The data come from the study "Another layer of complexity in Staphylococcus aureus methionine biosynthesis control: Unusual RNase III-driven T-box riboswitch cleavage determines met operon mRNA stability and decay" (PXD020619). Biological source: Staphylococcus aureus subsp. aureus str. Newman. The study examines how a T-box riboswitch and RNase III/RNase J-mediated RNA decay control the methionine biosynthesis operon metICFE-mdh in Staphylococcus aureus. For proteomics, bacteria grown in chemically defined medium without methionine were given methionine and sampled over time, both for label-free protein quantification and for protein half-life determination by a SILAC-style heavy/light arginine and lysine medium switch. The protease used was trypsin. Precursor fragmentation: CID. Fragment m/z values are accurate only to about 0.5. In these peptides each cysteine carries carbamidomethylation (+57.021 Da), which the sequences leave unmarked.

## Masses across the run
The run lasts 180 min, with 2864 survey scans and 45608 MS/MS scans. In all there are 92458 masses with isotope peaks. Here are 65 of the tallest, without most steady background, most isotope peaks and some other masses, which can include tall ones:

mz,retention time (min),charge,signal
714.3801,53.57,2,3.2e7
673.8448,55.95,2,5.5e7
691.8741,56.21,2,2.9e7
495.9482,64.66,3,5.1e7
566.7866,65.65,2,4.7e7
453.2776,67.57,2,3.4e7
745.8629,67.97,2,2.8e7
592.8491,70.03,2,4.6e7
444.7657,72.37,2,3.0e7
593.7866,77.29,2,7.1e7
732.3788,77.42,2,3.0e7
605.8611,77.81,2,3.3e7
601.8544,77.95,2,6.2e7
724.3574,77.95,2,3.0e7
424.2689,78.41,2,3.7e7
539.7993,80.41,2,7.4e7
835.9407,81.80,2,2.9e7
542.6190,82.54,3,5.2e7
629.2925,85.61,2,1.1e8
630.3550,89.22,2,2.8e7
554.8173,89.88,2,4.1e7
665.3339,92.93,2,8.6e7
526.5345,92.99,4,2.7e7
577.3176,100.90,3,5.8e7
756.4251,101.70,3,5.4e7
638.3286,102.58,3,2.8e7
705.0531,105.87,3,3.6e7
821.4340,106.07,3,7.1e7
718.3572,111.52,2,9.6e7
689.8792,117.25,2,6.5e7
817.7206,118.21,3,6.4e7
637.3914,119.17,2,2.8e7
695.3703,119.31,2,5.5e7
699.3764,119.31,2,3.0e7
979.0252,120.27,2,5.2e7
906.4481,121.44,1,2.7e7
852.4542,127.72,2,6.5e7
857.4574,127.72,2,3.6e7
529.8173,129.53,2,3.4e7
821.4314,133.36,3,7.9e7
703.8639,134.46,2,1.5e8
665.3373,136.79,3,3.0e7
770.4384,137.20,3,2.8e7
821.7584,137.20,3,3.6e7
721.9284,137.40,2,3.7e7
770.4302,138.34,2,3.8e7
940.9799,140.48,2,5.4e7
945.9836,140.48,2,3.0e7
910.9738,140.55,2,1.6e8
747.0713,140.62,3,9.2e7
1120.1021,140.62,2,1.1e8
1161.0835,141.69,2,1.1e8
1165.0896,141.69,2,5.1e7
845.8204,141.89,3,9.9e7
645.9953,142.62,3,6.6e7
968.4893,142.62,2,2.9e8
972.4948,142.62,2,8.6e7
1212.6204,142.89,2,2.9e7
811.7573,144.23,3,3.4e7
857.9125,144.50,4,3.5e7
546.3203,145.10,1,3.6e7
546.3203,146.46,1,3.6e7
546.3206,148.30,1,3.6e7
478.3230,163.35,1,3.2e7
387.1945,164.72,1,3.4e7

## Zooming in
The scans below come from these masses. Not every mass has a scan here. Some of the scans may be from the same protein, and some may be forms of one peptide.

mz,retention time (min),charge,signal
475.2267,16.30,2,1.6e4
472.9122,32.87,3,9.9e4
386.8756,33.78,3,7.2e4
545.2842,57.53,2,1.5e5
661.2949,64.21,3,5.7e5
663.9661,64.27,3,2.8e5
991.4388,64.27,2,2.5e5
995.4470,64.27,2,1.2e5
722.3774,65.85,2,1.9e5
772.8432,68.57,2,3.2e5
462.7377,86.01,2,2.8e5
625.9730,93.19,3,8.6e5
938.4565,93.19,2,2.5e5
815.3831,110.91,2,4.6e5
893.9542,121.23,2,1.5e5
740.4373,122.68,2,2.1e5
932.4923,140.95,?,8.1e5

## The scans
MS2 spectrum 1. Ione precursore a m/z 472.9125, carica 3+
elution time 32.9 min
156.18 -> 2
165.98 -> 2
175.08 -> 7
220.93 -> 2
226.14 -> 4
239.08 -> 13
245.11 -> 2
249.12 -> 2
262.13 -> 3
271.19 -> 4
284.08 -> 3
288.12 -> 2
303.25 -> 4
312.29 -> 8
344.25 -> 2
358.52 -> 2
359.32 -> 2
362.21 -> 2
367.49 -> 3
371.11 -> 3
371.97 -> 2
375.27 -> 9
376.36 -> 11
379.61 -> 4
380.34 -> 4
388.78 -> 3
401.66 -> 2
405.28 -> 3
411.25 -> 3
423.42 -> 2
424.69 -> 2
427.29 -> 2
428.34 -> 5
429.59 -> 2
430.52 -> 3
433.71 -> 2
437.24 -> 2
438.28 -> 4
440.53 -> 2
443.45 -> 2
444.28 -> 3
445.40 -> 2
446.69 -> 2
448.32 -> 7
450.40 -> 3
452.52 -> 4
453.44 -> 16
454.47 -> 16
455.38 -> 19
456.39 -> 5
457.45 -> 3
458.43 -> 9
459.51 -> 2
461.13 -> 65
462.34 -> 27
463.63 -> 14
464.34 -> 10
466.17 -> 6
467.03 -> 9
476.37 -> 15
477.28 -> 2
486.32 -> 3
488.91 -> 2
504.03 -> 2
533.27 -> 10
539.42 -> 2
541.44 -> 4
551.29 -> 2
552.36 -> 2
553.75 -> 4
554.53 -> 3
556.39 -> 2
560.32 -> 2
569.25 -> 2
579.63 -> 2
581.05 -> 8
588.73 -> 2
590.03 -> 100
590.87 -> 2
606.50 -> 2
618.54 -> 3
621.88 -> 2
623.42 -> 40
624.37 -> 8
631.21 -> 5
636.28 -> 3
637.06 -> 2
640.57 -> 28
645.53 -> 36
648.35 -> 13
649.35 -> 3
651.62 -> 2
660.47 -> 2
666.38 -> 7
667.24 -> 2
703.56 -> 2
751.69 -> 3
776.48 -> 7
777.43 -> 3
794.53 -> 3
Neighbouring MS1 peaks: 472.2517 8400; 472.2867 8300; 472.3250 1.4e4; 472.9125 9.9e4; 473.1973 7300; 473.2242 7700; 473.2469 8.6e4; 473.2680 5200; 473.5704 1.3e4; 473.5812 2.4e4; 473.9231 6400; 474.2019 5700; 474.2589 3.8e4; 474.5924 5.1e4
Matches:
* HTPSQDKFTISR, 99%
Peak annotations:
590.03 y10++
623.42 y5
640.57 y11++
476.37 y4
648.35 b6-H2O
239.08 b2
376.36 y6++
533.27 b5-H2O
375.27 y3
467.03 p-H2O+++
458.43 y4-H2O
624.37 y5 iso1
666.38 b6
175.08 y1
794.53 b7
262.13 y2
405.28 b4-H2O
459.51 y4-H2O iso1
551.29 b5
477.28 y4 iso1
667.24 b6 iso1

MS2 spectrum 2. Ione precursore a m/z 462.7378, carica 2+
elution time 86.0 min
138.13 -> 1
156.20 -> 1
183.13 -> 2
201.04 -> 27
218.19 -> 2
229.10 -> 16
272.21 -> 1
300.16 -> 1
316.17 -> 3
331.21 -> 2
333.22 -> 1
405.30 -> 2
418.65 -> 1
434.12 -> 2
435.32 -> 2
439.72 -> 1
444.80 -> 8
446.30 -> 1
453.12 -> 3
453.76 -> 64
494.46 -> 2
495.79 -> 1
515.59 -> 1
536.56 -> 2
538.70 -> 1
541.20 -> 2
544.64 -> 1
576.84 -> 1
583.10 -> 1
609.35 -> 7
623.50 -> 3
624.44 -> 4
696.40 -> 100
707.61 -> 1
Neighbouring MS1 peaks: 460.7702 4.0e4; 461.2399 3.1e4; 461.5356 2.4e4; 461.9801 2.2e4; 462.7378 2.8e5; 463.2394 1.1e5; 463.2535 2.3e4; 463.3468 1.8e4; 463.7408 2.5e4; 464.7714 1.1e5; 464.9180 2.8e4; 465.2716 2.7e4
Matches:
* DLSDYIAK, 99%
Peak annotations:
696.40 y6
453.76 p-H2O++
201.04 a2 or y2-NH3
229.10 b2
609.35 y5
316.17 b3
494.46 y4

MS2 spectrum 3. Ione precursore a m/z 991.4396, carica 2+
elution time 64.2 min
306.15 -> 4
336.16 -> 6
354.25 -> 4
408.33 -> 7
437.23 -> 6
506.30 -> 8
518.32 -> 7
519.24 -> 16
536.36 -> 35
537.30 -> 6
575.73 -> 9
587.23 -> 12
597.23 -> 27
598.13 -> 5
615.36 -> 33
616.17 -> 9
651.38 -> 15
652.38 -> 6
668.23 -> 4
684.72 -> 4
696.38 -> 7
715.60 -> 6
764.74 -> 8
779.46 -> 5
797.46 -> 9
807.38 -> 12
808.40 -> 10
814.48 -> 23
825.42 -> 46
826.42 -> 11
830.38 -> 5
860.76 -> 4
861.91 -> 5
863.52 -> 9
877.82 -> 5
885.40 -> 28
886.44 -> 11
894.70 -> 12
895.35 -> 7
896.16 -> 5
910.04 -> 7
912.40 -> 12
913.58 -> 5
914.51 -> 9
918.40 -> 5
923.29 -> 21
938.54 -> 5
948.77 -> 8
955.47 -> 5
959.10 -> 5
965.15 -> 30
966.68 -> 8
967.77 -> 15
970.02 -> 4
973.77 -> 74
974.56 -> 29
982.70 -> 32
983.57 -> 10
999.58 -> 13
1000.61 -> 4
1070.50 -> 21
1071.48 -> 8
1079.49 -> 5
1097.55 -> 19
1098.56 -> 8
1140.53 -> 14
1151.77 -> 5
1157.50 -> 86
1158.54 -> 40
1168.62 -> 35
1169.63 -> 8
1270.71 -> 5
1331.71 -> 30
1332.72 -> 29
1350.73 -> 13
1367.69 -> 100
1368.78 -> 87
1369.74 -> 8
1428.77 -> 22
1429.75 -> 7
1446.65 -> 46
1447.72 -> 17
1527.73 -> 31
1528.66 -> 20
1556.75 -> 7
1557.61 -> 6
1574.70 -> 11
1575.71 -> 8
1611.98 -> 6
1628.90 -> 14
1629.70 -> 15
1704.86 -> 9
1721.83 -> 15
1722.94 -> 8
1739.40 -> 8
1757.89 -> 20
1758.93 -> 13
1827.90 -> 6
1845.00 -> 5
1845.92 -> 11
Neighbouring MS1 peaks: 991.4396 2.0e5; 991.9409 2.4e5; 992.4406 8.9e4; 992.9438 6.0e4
Matches:
* HSETCPISANAYDQFNK, 99%
Peak annotations:
1367.69 y12
1368.78 y12 iso1
1157.50 y10
1446.65 b13
825.42 b7
1158.54 y10 iso1
536.36 y4
1168.62 b11
615.36 b5
982.70 p-H2O++
1527.73 y13
1331.71 b12
1332.72 b12 iso1
885.40 y7
597.23 b5-H2O
814.48 y6
923.29 y16++
1070.50 y9
1757.89 y15
1528.66 y13 iso1
1097.55 b10
1447.72 b13 iso1
519.24 y4-NH3
651.38 y5
1721.83 b15
1140.53 y10-NH3 or a11
1628.90 y14
1350.73 y12-NH3
1758.93 y15 iso1
999.58 y8
807.38 b7-H2O
587.23 a5
912.40 b8
826.42 b7 iso1
886.44 y7 iso1
1574.70 b14
797.46 a7
616.17 b5 iso1
1098.56 b10 iso1
1169.63 b11 iso1
1722.94 b15 iso1
1071.48 y9 iso1
1575.71 b14 iso1
518.32 y4-H2O
408.33 y3
1556.75 b14-H2O
437.23 b4-H2O
336.16 b3-H2O
1827.90 y16-NH3
537.30 y4 iso1
652.38 y5 iso1
1270.71 y11
598.13 b5-H2O iso1
955.47 a9
913.58 b8 iso1
1079.49 b10-H2O
1845.00 y16
918.40 b16++
354.25 b3
1000.61 y8 iso1

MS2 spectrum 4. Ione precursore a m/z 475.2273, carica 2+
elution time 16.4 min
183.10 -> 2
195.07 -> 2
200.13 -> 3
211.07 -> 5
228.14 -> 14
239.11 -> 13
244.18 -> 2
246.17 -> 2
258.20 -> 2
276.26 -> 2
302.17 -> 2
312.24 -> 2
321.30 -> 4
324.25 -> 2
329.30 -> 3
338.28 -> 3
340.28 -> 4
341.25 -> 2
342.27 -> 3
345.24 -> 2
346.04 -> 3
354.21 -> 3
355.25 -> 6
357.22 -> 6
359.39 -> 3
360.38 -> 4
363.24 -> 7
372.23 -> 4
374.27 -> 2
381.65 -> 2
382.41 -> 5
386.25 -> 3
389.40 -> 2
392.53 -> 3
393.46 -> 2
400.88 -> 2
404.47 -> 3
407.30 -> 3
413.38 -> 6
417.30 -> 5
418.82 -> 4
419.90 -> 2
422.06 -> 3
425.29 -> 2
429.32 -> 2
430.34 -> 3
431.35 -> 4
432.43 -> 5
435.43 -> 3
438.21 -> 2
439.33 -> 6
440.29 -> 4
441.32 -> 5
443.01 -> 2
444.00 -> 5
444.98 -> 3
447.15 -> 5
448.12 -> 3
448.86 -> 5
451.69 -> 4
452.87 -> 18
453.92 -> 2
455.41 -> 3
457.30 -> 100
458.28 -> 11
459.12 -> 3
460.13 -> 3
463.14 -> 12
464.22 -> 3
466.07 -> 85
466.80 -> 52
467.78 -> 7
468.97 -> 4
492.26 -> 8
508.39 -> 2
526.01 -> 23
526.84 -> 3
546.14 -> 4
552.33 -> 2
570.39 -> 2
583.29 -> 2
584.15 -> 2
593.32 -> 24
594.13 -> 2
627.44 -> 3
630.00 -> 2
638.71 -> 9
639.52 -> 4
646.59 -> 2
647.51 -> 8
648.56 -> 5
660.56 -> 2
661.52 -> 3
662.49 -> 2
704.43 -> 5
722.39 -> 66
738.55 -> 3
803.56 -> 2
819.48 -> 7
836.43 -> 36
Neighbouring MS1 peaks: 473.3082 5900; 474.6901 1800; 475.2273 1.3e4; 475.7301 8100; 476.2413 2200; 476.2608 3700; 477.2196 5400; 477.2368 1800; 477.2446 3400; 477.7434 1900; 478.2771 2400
Matches:
* INETESEK, 99%
Peak annotations:
466.07 p-H2O++
722.39 y6
836.43 y7
593.32 y5
228.14 b2
458.28 b4
492.26 y4
363.24 y3
357.22 b3
340.28 b3-NH3
459.12 b4 iso1
329.30 a3
594.13 y5 iso1
276.26 y2
345.24 y3-H2O
258.20 y2-H2O

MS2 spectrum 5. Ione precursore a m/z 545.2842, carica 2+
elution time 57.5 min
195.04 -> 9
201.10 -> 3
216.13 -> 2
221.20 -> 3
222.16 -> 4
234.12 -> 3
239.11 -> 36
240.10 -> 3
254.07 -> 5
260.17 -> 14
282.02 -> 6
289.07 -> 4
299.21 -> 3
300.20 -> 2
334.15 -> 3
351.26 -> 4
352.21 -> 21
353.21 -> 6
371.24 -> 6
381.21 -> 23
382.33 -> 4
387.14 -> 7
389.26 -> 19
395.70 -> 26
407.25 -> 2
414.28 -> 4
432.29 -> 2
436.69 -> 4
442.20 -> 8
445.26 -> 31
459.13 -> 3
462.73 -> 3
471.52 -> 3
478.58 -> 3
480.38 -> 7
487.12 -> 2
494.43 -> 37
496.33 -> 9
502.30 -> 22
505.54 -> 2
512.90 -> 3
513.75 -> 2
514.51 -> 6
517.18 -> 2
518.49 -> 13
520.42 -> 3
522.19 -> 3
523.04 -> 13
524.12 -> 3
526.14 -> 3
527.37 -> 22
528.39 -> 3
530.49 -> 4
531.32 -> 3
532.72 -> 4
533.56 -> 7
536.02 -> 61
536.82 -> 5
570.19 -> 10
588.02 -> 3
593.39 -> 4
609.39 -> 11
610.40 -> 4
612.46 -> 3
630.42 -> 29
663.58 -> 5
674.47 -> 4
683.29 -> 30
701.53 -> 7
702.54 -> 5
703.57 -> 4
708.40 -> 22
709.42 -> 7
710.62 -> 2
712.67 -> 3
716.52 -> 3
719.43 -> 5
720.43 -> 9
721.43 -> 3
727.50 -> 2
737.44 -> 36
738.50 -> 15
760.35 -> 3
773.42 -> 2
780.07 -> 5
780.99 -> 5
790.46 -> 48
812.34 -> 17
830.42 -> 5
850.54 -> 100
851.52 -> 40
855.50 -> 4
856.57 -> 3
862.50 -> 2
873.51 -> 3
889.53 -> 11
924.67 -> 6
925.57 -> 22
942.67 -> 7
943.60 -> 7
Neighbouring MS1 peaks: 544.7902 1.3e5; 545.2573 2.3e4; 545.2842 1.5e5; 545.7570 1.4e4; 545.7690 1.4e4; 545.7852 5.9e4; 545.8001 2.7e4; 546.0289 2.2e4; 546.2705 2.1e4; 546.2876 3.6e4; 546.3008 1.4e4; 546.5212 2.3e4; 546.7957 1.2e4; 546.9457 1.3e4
Matches:
* EAVCQLEIK, 99%
Peak annotations:
536.02 p-H2O++
790.46 y6
445.26 y7++
683.29 b6-H2O
630.42 y5
395.70 y6++
502.30 y4
389.26 y3
812.34 b7-H2O
260.17 y2
889.53 y7
570.19 b5-H2O
442.20 b4-H2O
371.24 y3-H2O
830.42 b7
201.10 b2
773.42 y6-NH3

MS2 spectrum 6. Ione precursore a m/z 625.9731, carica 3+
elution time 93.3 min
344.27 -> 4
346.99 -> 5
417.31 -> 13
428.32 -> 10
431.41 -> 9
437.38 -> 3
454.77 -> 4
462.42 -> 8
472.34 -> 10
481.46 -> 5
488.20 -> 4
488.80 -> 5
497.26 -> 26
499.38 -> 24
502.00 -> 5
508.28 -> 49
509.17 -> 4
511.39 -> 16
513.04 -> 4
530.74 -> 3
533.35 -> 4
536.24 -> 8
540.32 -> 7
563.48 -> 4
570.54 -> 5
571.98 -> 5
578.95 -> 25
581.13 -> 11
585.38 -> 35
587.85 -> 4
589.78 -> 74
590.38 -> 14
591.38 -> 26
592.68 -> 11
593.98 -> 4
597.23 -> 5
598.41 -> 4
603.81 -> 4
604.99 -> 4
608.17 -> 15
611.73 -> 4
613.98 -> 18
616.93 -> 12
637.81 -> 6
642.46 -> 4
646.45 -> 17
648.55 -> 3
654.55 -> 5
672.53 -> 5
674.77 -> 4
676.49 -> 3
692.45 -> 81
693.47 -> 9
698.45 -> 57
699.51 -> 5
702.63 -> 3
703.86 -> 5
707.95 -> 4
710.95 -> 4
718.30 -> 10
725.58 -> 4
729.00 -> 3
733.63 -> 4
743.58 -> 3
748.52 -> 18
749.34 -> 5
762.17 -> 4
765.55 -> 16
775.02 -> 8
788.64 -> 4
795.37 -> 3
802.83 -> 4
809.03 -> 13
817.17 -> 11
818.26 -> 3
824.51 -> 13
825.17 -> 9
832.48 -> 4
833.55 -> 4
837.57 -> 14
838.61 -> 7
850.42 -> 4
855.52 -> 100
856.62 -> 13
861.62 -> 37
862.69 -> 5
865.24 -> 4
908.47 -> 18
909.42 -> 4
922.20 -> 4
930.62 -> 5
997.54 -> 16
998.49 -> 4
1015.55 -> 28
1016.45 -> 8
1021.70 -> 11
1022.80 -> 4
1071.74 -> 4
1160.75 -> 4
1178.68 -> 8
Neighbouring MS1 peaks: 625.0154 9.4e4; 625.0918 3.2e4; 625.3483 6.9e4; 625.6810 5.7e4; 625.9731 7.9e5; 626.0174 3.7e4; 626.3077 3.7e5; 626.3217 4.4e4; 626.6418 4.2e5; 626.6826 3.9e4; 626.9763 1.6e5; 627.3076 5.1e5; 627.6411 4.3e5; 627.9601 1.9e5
Matches:
* IKDDILYCYTEDSIK, 99%
Peak annotations:
855.52 y7
692.45 y6
589.78 y9++
698.45 b6
508.28 y8++
861.62 b7
585.38 b5
1015.55 y8
591.38 y5
499.38 y8-H2O++
646.45 y10++
511.39 b8++
997.54 y8-H2O
765.55 b12++
809.03 b13++ or y13-H2O++
856.62 y7 iso1
1021.70 b8
428.32 y7++
472.34 b4
693.47 y6 iso1
431.41 b7++
462.42 y4
1178.68 y9
1016.45 y8 iso1
862.69 b7 iso1
699.51 b6 iso1
1022.80 b8 iso1
707.95 b11++

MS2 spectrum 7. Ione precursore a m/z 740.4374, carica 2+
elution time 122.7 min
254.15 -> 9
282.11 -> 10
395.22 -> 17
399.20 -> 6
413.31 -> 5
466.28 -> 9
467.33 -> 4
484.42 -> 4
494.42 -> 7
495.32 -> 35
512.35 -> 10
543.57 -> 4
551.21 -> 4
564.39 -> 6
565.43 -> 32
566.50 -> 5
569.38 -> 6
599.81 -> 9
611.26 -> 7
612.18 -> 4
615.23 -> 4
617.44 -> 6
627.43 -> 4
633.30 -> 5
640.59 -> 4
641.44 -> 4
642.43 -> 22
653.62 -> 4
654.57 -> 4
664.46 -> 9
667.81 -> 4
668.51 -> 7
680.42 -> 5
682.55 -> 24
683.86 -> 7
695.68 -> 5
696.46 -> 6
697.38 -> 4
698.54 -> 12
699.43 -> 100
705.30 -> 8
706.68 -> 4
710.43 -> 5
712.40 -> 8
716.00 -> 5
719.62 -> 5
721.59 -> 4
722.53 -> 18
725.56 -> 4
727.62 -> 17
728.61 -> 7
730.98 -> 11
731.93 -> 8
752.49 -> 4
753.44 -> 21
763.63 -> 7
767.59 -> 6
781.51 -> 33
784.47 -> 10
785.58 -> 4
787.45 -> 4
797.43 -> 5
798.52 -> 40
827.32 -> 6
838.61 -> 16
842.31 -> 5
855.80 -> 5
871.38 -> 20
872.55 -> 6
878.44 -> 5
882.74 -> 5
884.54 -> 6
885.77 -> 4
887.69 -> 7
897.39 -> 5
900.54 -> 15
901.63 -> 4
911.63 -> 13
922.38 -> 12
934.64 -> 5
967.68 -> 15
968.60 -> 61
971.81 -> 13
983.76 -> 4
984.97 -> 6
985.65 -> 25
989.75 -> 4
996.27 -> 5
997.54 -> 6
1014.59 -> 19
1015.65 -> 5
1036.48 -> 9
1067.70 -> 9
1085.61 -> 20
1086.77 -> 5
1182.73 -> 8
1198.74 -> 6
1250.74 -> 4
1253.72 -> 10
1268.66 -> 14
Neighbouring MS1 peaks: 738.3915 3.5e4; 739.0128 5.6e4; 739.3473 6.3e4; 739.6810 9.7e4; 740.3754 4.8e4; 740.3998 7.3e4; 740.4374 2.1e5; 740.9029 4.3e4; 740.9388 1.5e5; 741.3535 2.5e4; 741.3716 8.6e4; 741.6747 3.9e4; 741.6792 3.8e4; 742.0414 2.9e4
Matches:
* LLADVGLVGFPSVGK(+8), 99%
Peak annotations:
699.43 y7
968.60 y10
798.52 y8
495.32 y5
781.51 b8
985.65 b10
682.55 b7
642.43 y6
395.22 b4-H2O
838.61 b9
967.68 b10-H2O
1268.66 b13
911.63 y9
1253.72 y13
512.35 b5
1067.70 y11
664.46 b7-H2O
1182.73 y12
494.42 b5-H2O
569.38 b6
413.31 b4
484.42 a5
627.43 y13++
1250.74 b13-H2O

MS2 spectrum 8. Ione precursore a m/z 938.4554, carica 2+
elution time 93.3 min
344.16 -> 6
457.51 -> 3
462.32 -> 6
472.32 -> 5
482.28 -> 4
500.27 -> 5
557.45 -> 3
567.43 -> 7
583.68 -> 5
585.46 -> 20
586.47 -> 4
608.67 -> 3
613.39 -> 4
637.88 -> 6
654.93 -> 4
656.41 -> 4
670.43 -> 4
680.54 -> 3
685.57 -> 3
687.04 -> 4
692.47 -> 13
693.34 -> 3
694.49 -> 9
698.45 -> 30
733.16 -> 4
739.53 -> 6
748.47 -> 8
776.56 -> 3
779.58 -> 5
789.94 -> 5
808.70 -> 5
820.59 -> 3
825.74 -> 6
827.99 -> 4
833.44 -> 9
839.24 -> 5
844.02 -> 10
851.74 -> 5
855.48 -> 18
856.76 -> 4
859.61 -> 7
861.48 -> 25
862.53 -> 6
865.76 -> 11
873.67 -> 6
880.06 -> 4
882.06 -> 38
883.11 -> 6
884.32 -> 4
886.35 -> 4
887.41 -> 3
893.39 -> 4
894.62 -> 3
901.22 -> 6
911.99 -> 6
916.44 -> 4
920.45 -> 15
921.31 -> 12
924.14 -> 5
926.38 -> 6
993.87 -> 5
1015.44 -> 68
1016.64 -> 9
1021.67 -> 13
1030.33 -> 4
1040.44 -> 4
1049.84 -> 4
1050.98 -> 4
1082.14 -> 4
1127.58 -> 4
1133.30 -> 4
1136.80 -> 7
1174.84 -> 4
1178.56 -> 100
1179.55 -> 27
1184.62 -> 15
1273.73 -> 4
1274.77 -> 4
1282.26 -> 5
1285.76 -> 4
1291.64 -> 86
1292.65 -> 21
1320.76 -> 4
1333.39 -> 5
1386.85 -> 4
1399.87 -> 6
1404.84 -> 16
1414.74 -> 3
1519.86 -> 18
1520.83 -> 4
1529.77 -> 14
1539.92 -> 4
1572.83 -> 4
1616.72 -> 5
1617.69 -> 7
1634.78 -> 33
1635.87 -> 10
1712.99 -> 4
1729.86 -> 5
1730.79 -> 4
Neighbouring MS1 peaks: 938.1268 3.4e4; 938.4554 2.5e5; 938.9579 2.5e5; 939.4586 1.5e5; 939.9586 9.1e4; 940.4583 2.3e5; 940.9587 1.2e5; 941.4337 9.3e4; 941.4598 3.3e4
The same neutral mass as scan 6, in a different charge state and at about the same time. Recurring here: scan 6's b6, b7, b8, y4, y6, y7, y8 and y9.
Matches:
* IKDDILYCYTEDSIK, 99%
Peak annotations:
1178.56 y9
1291.64 y10
1015.44 y8
882.06 y14++
1634.78 y13
698.45 b6
1179.55 y9 iso1
861.48 b7
1292.65 y10 iso1
585.46 b5
1519.86 y12
855.48 y7
1404.84 y11
1184.62 b9
1529.77 b12
1021.67 b8
692.47 y6
865.76 b14++
1635.87 y13 iso1
1016.64 y8 iso1
567.43 b5-H2O
462.32 y4
862.53 b7 iso1
1729.86 b14
472.32 b4
1520.83 y12 iso1
1273.73 y10-H2O
1274.77 y10-H2O iso1
1285.76 b10
586.47 b5 iso1
670.43 a6
1730.79 b14 iso1
693.34 y6 iso1
1414.74 b11
557.45 a5
680.54 b6-H2O

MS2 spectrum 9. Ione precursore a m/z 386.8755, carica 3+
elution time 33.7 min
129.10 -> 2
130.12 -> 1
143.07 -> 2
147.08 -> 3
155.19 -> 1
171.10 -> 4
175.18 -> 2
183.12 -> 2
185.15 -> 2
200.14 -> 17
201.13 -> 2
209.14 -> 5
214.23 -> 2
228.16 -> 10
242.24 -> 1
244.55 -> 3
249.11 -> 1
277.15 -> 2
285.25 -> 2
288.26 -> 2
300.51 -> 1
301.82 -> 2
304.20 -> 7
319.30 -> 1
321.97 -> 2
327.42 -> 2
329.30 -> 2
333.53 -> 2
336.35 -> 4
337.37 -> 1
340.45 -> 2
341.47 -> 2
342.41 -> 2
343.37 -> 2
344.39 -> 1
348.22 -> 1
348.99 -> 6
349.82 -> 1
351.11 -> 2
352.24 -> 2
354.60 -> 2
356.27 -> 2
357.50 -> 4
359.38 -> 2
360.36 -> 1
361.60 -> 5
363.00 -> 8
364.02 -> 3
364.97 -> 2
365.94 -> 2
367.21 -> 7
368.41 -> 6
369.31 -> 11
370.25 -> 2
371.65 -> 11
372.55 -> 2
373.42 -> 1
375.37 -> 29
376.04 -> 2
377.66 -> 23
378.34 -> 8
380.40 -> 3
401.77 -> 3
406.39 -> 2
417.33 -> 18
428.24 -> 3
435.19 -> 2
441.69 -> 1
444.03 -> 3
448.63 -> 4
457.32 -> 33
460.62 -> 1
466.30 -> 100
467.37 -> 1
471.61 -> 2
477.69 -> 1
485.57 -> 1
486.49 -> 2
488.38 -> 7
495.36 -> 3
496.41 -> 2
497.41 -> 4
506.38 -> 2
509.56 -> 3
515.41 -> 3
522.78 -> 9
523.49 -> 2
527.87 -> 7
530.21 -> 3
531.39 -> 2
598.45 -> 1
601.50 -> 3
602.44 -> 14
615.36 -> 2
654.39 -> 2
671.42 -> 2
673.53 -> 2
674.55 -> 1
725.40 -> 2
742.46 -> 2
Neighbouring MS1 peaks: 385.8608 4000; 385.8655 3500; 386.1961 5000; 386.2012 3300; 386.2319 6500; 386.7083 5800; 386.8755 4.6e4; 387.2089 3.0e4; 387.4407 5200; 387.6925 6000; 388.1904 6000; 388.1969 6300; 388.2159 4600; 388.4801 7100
Matches:
* NIEKDAALER, 99%
Peak annotations:
466.30 y8++
457.32 a4 or y8-H2O++
417.33 y3
200.14 a2
371.65 b7++
228.16 b2
522.78 y9++
304.20 y2
488.38 y4
336.35 b6++
401.77 y7++
175.18 y1
742.46 b7

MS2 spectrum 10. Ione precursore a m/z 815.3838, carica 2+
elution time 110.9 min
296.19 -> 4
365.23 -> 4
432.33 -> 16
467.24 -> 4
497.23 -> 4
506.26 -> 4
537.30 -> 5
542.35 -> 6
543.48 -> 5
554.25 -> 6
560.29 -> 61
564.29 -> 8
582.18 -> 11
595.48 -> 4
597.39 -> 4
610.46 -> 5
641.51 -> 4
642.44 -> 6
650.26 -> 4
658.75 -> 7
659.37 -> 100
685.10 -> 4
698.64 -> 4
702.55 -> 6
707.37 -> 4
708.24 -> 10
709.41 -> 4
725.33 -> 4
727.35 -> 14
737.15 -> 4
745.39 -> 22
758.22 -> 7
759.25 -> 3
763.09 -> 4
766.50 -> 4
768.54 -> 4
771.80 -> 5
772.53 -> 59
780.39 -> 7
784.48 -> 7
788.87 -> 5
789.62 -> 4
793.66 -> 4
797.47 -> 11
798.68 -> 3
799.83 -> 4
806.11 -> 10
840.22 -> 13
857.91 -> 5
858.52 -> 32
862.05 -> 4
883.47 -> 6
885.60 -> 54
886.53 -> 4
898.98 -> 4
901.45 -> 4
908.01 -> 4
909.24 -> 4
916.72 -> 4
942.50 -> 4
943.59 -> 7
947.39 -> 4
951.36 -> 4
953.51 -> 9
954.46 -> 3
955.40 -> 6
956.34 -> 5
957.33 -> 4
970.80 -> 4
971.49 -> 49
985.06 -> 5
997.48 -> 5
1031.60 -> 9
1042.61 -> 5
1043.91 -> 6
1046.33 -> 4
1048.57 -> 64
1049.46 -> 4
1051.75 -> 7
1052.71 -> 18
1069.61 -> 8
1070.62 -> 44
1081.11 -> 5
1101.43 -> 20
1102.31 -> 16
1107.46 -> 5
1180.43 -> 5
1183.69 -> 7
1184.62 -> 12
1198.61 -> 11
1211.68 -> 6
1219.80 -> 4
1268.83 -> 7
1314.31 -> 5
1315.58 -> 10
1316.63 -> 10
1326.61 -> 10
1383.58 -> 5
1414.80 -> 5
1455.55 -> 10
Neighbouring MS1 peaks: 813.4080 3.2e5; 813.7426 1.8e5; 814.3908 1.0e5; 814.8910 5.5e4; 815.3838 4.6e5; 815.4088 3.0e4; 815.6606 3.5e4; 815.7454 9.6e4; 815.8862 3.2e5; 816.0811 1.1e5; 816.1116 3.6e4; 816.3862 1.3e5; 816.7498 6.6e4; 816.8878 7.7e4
Matches:
* DMDGYYLIVQQER, 99%
Peak annotations:
659.37 y5
1048.57 y8
560.29 y4
772.53 y6
885.60 y7
971.49 b8
1070.62 b9
858.52 b7
745.39 b6
1052.71 b9-H2O
432.33 y3
727.35 b6-H2O
840.22 b7-H2O
1198.61 b10
582.18 b5
1326.61 b11
1455.55 b12
953.51 b8-H2O
1031.60 y8-NH3
564.29 b5-H2O
1268.83 y10
542.35 y4-H2O
642.44 y5-NH3
554.25 a5
1211.68 y9
886.53 y7 iso1
1049.46 y8 iso1
954.46 b8-H2O iso1

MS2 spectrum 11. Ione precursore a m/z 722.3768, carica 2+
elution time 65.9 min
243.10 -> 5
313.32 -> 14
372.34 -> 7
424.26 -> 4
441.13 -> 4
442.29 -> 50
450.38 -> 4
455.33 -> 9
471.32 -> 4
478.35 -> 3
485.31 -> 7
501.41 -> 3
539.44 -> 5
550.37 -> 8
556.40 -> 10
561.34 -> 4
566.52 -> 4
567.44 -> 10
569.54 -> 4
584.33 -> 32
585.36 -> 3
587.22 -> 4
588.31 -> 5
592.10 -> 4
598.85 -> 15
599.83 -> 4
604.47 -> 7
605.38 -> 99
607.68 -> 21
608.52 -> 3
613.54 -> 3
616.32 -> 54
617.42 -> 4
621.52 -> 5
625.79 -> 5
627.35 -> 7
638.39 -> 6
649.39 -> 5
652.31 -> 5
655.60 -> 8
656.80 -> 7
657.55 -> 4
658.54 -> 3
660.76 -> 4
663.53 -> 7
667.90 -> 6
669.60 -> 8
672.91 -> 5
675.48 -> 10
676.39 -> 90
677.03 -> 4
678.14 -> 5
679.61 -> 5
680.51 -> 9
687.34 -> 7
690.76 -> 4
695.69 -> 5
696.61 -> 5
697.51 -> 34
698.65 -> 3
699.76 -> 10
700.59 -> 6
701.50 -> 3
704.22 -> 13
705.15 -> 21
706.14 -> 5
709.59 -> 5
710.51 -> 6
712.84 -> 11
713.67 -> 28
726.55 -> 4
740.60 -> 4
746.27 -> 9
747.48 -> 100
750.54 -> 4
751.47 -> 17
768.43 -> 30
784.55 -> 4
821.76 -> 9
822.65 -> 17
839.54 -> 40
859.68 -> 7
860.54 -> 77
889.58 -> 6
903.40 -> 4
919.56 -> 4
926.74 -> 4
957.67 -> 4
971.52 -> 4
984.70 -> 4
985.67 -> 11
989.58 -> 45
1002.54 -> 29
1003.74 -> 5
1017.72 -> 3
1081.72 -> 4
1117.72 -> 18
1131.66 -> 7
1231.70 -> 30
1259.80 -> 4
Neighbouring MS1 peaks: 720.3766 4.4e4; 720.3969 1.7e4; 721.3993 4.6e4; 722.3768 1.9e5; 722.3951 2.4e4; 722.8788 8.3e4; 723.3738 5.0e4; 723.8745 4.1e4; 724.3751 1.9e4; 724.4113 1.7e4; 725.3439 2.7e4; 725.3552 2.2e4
Matches:
* VINQELAAYEQR(+10), 99%
Peak annotations:
747.48 y6
605.38 y4
676.39 y5
860.54 y7
616.32 y10++
442.29 y3
989.58 y8
839.54 b8
697.51 b6
584.33 b5
768.43 b7
1231.70 y10
1002.54 b9
713.67 p-H2O++
1117.72 y9
751.47 b7-NH3
313.32 y2
985.67 b9-NH3
567.44 b5-NH3
556.40 a5
680.51 b6-NH3
455.33 b4
1131.66 b10
588.31 y4-NH3
1259.80 b11
971.52 y8-H2O
984.70 b9-H2O
750.54 b7-H2O
424.26 y3-H2O
698.65 b6 iso1
585.36 b5 iso1

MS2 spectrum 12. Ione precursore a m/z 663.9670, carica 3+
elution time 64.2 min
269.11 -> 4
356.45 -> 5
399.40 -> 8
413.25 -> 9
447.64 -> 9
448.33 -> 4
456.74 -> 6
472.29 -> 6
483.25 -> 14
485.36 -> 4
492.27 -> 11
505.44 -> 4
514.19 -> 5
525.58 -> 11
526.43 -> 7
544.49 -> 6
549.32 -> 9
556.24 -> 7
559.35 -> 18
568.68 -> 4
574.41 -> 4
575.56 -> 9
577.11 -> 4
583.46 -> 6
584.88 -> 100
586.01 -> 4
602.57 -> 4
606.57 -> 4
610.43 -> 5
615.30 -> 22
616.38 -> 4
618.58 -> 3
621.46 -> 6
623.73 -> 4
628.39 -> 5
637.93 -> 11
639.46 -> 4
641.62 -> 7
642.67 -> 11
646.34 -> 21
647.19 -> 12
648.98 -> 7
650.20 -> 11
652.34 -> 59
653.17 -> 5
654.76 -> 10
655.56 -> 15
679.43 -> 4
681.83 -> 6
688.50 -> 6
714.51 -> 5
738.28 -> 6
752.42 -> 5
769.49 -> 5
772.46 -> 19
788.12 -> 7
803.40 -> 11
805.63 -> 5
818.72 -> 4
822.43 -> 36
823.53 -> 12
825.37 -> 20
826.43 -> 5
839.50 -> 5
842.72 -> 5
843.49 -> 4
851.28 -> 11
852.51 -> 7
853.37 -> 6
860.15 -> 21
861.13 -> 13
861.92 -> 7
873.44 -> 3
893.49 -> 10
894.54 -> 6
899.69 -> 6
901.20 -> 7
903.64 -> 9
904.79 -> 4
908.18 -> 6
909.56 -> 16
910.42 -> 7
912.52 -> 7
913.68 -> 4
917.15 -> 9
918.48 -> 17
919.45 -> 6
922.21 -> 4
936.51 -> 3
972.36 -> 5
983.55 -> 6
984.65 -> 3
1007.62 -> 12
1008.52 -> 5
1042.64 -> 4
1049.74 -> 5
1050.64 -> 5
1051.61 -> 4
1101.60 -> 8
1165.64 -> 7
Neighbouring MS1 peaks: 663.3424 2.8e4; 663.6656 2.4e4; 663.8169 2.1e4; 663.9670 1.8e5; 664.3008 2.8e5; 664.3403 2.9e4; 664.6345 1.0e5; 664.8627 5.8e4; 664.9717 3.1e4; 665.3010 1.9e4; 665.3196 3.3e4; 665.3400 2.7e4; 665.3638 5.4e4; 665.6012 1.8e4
Compared with scan 3, this peptide measures about 8.01 Da heavier. The peaks in common include scan 3's b5, b7 and b8. Shifted by that mass: scan 3's y4 to 544.49, y6 to 822.43, y7 to 893.49, y8 to 1007.62, y10 to 1165.64.
Matches:
* HSETCPISANAYDQFNK(+8), 99%
Peak annotations:
584.88 b11++
822.43 y6
615.30 b5
825.37 b7
909.56 b16-H2O++
483.25 b9-H2O++
823.53 y6 iso1
1007.62 y8
492.27 b9++
893.49 y7
413.25 b7++
447.64 b8-H2O++ or y7++
549.32 b10++
1165.64 y10
912.52 b8
983.55 b9
544.49 y4
894.54 y7 iso1
826.43 b7 iso1
1008.52 y8 iso1
913.68 b8 iso1
269.11 y2
616.38 b5 iso1
984.65 b9 iso1

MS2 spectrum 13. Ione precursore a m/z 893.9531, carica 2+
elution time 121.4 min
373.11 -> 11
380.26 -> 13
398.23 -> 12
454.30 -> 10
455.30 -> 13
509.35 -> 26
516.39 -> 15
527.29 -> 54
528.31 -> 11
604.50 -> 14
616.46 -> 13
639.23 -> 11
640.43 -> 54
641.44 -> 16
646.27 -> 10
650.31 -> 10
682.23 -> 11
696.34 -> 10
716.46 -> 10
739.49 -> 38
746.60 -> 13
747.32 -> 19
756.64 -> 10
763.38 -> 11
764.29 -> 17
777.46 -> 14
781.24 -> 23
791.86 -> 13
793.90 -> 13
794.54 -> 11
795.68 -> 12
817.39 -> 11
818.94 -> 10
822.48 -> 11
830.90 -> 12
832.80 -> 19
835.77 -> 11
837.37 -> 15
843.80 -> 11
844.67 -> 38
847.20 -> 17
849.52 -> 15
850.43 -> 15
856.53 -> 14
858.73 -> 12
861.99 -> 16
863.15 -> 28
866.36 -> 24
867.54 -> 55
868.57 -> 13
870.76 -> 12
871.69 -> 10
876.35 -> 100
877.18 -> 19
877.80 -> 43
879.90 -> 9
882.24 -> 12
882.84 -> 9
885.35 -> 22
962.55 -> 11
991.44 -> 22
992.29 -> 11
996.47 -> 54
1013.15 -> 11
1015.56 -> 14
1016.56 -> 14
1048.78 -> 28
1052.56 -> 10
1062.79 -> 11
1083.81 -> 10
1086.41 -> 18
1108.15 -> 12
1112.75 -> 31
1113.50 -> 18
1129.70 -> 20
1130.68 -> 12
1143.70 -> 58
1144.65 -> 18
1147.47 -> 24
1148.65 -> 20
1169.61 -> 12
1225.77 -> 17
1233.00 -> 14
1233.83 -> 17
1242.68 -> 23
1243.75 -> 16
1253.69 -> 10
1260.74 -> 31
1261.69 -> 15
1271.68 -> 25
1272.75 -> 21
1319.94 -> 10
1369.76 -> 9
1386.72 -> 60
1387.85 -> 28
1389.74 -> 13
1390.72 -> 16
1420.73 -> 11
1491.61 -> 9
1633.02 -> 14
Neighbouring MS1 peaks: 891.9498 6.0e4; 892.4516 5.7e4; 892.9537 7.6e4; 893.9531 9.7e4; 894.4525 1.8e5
Matches:
* LSSIDQFEQVIEENK(+8), 99%
Peak annotations:
1386.72 y11
1143.70 y9
867.54 y7
527.29 y4
996.47 y8
640.43 y5
739.49 y6
1260.74 b11
1387.85 y11 iso1
509.35 y4-H2O
1271.68 y10
1242.68 b11-H2O
1272.75 y10 iso1
1129.70 b10-H2O
1144.65 y9 iso1
641.44 y5 iso1
1243.75 b11-H2O iso1
849.52 y7-H2O
1261.69 b11 iso1
516.39 b5
380.26 y3-H2O
868.57 y7 iso1
1389.74 b12
616.46 a6
398.23 y3
1130.68 b10-H2O iso1
528.31 y4 iso1
1253.69 y10-H2O

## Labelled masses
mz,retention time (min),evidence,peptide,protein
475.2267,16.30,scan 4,INETESEK,clpC
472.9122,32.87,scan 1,HTPSQDKFTISR,obg
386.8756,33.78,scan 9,NIEKDAALER,clpC
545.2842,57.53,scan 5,EAVCQLEIK,RNA pseudouridylate synthase (A0A0H3K905)
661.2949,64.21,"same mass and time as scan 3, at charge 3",HSETCPISANAYDQFNK,Uncharacterized protein (A0A0H3K7K9)
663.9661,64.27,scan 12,HSETCPISANAYDQFNK(+8),Uncharacterized protein (A0A0H3K7K9)
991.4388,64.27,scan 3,HSETCPISANAYDQFNK,Uncharacterized protein (A0A0H3K7K9)
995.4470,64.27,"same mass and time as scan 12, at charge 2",HSETCPISANAYDQFNK(+8),Uncharacterized protein (A0A0H3K7K9)
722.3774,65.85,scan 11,VINQELAAYEQR(+10),obg
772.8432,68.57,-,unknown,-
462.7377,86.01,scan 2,DLSDYIAK,Uncharacterized protein (A0A0H3K7K9)
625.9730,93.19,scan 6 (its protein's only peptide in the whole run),IKDDILYCYTEDSIK,NWMN_0875 (or a close relative) (rests on one peptide)
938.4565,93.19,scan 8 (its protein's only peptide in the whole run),IKDDILYCYTEDSIK,NWMN_0875 (or a close relative) (rests on one peptide)
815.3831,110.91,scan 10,DMDGYYLIVQQER,Uncharacterized protein (A0A0H3K7K9)
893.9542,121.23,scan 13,LSSIDQFEQVIEENK(+8),Uncharacterized protein (A0A0H3K7K9)
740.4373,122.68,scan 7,LLADVGLVGFPSVGK(+8),obg
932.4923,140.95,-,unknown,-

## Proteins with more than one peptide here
- Scans 1, 7 and 11: 3 peptides of GTPase Obg (obg, A6QHI6). These scans cover residues 157-171, 260-271 and 353-364 of its 430 residues.
- Scans 2, 3, 10, 12 and 13: 4 peptides of Uncharacterized protein (NWMN_0710, A0A0H3K7K9). These scans cover residues 5-19, 26-42 and 48-68 of its 106 residues.
- Scans 4 and 9: 2 peptides of ATP-dependent Clp protease ATP-binding subunit ClpC (clpC, Q99W78). These scans cover residues 323-332 and 491-498 of its 818 residues.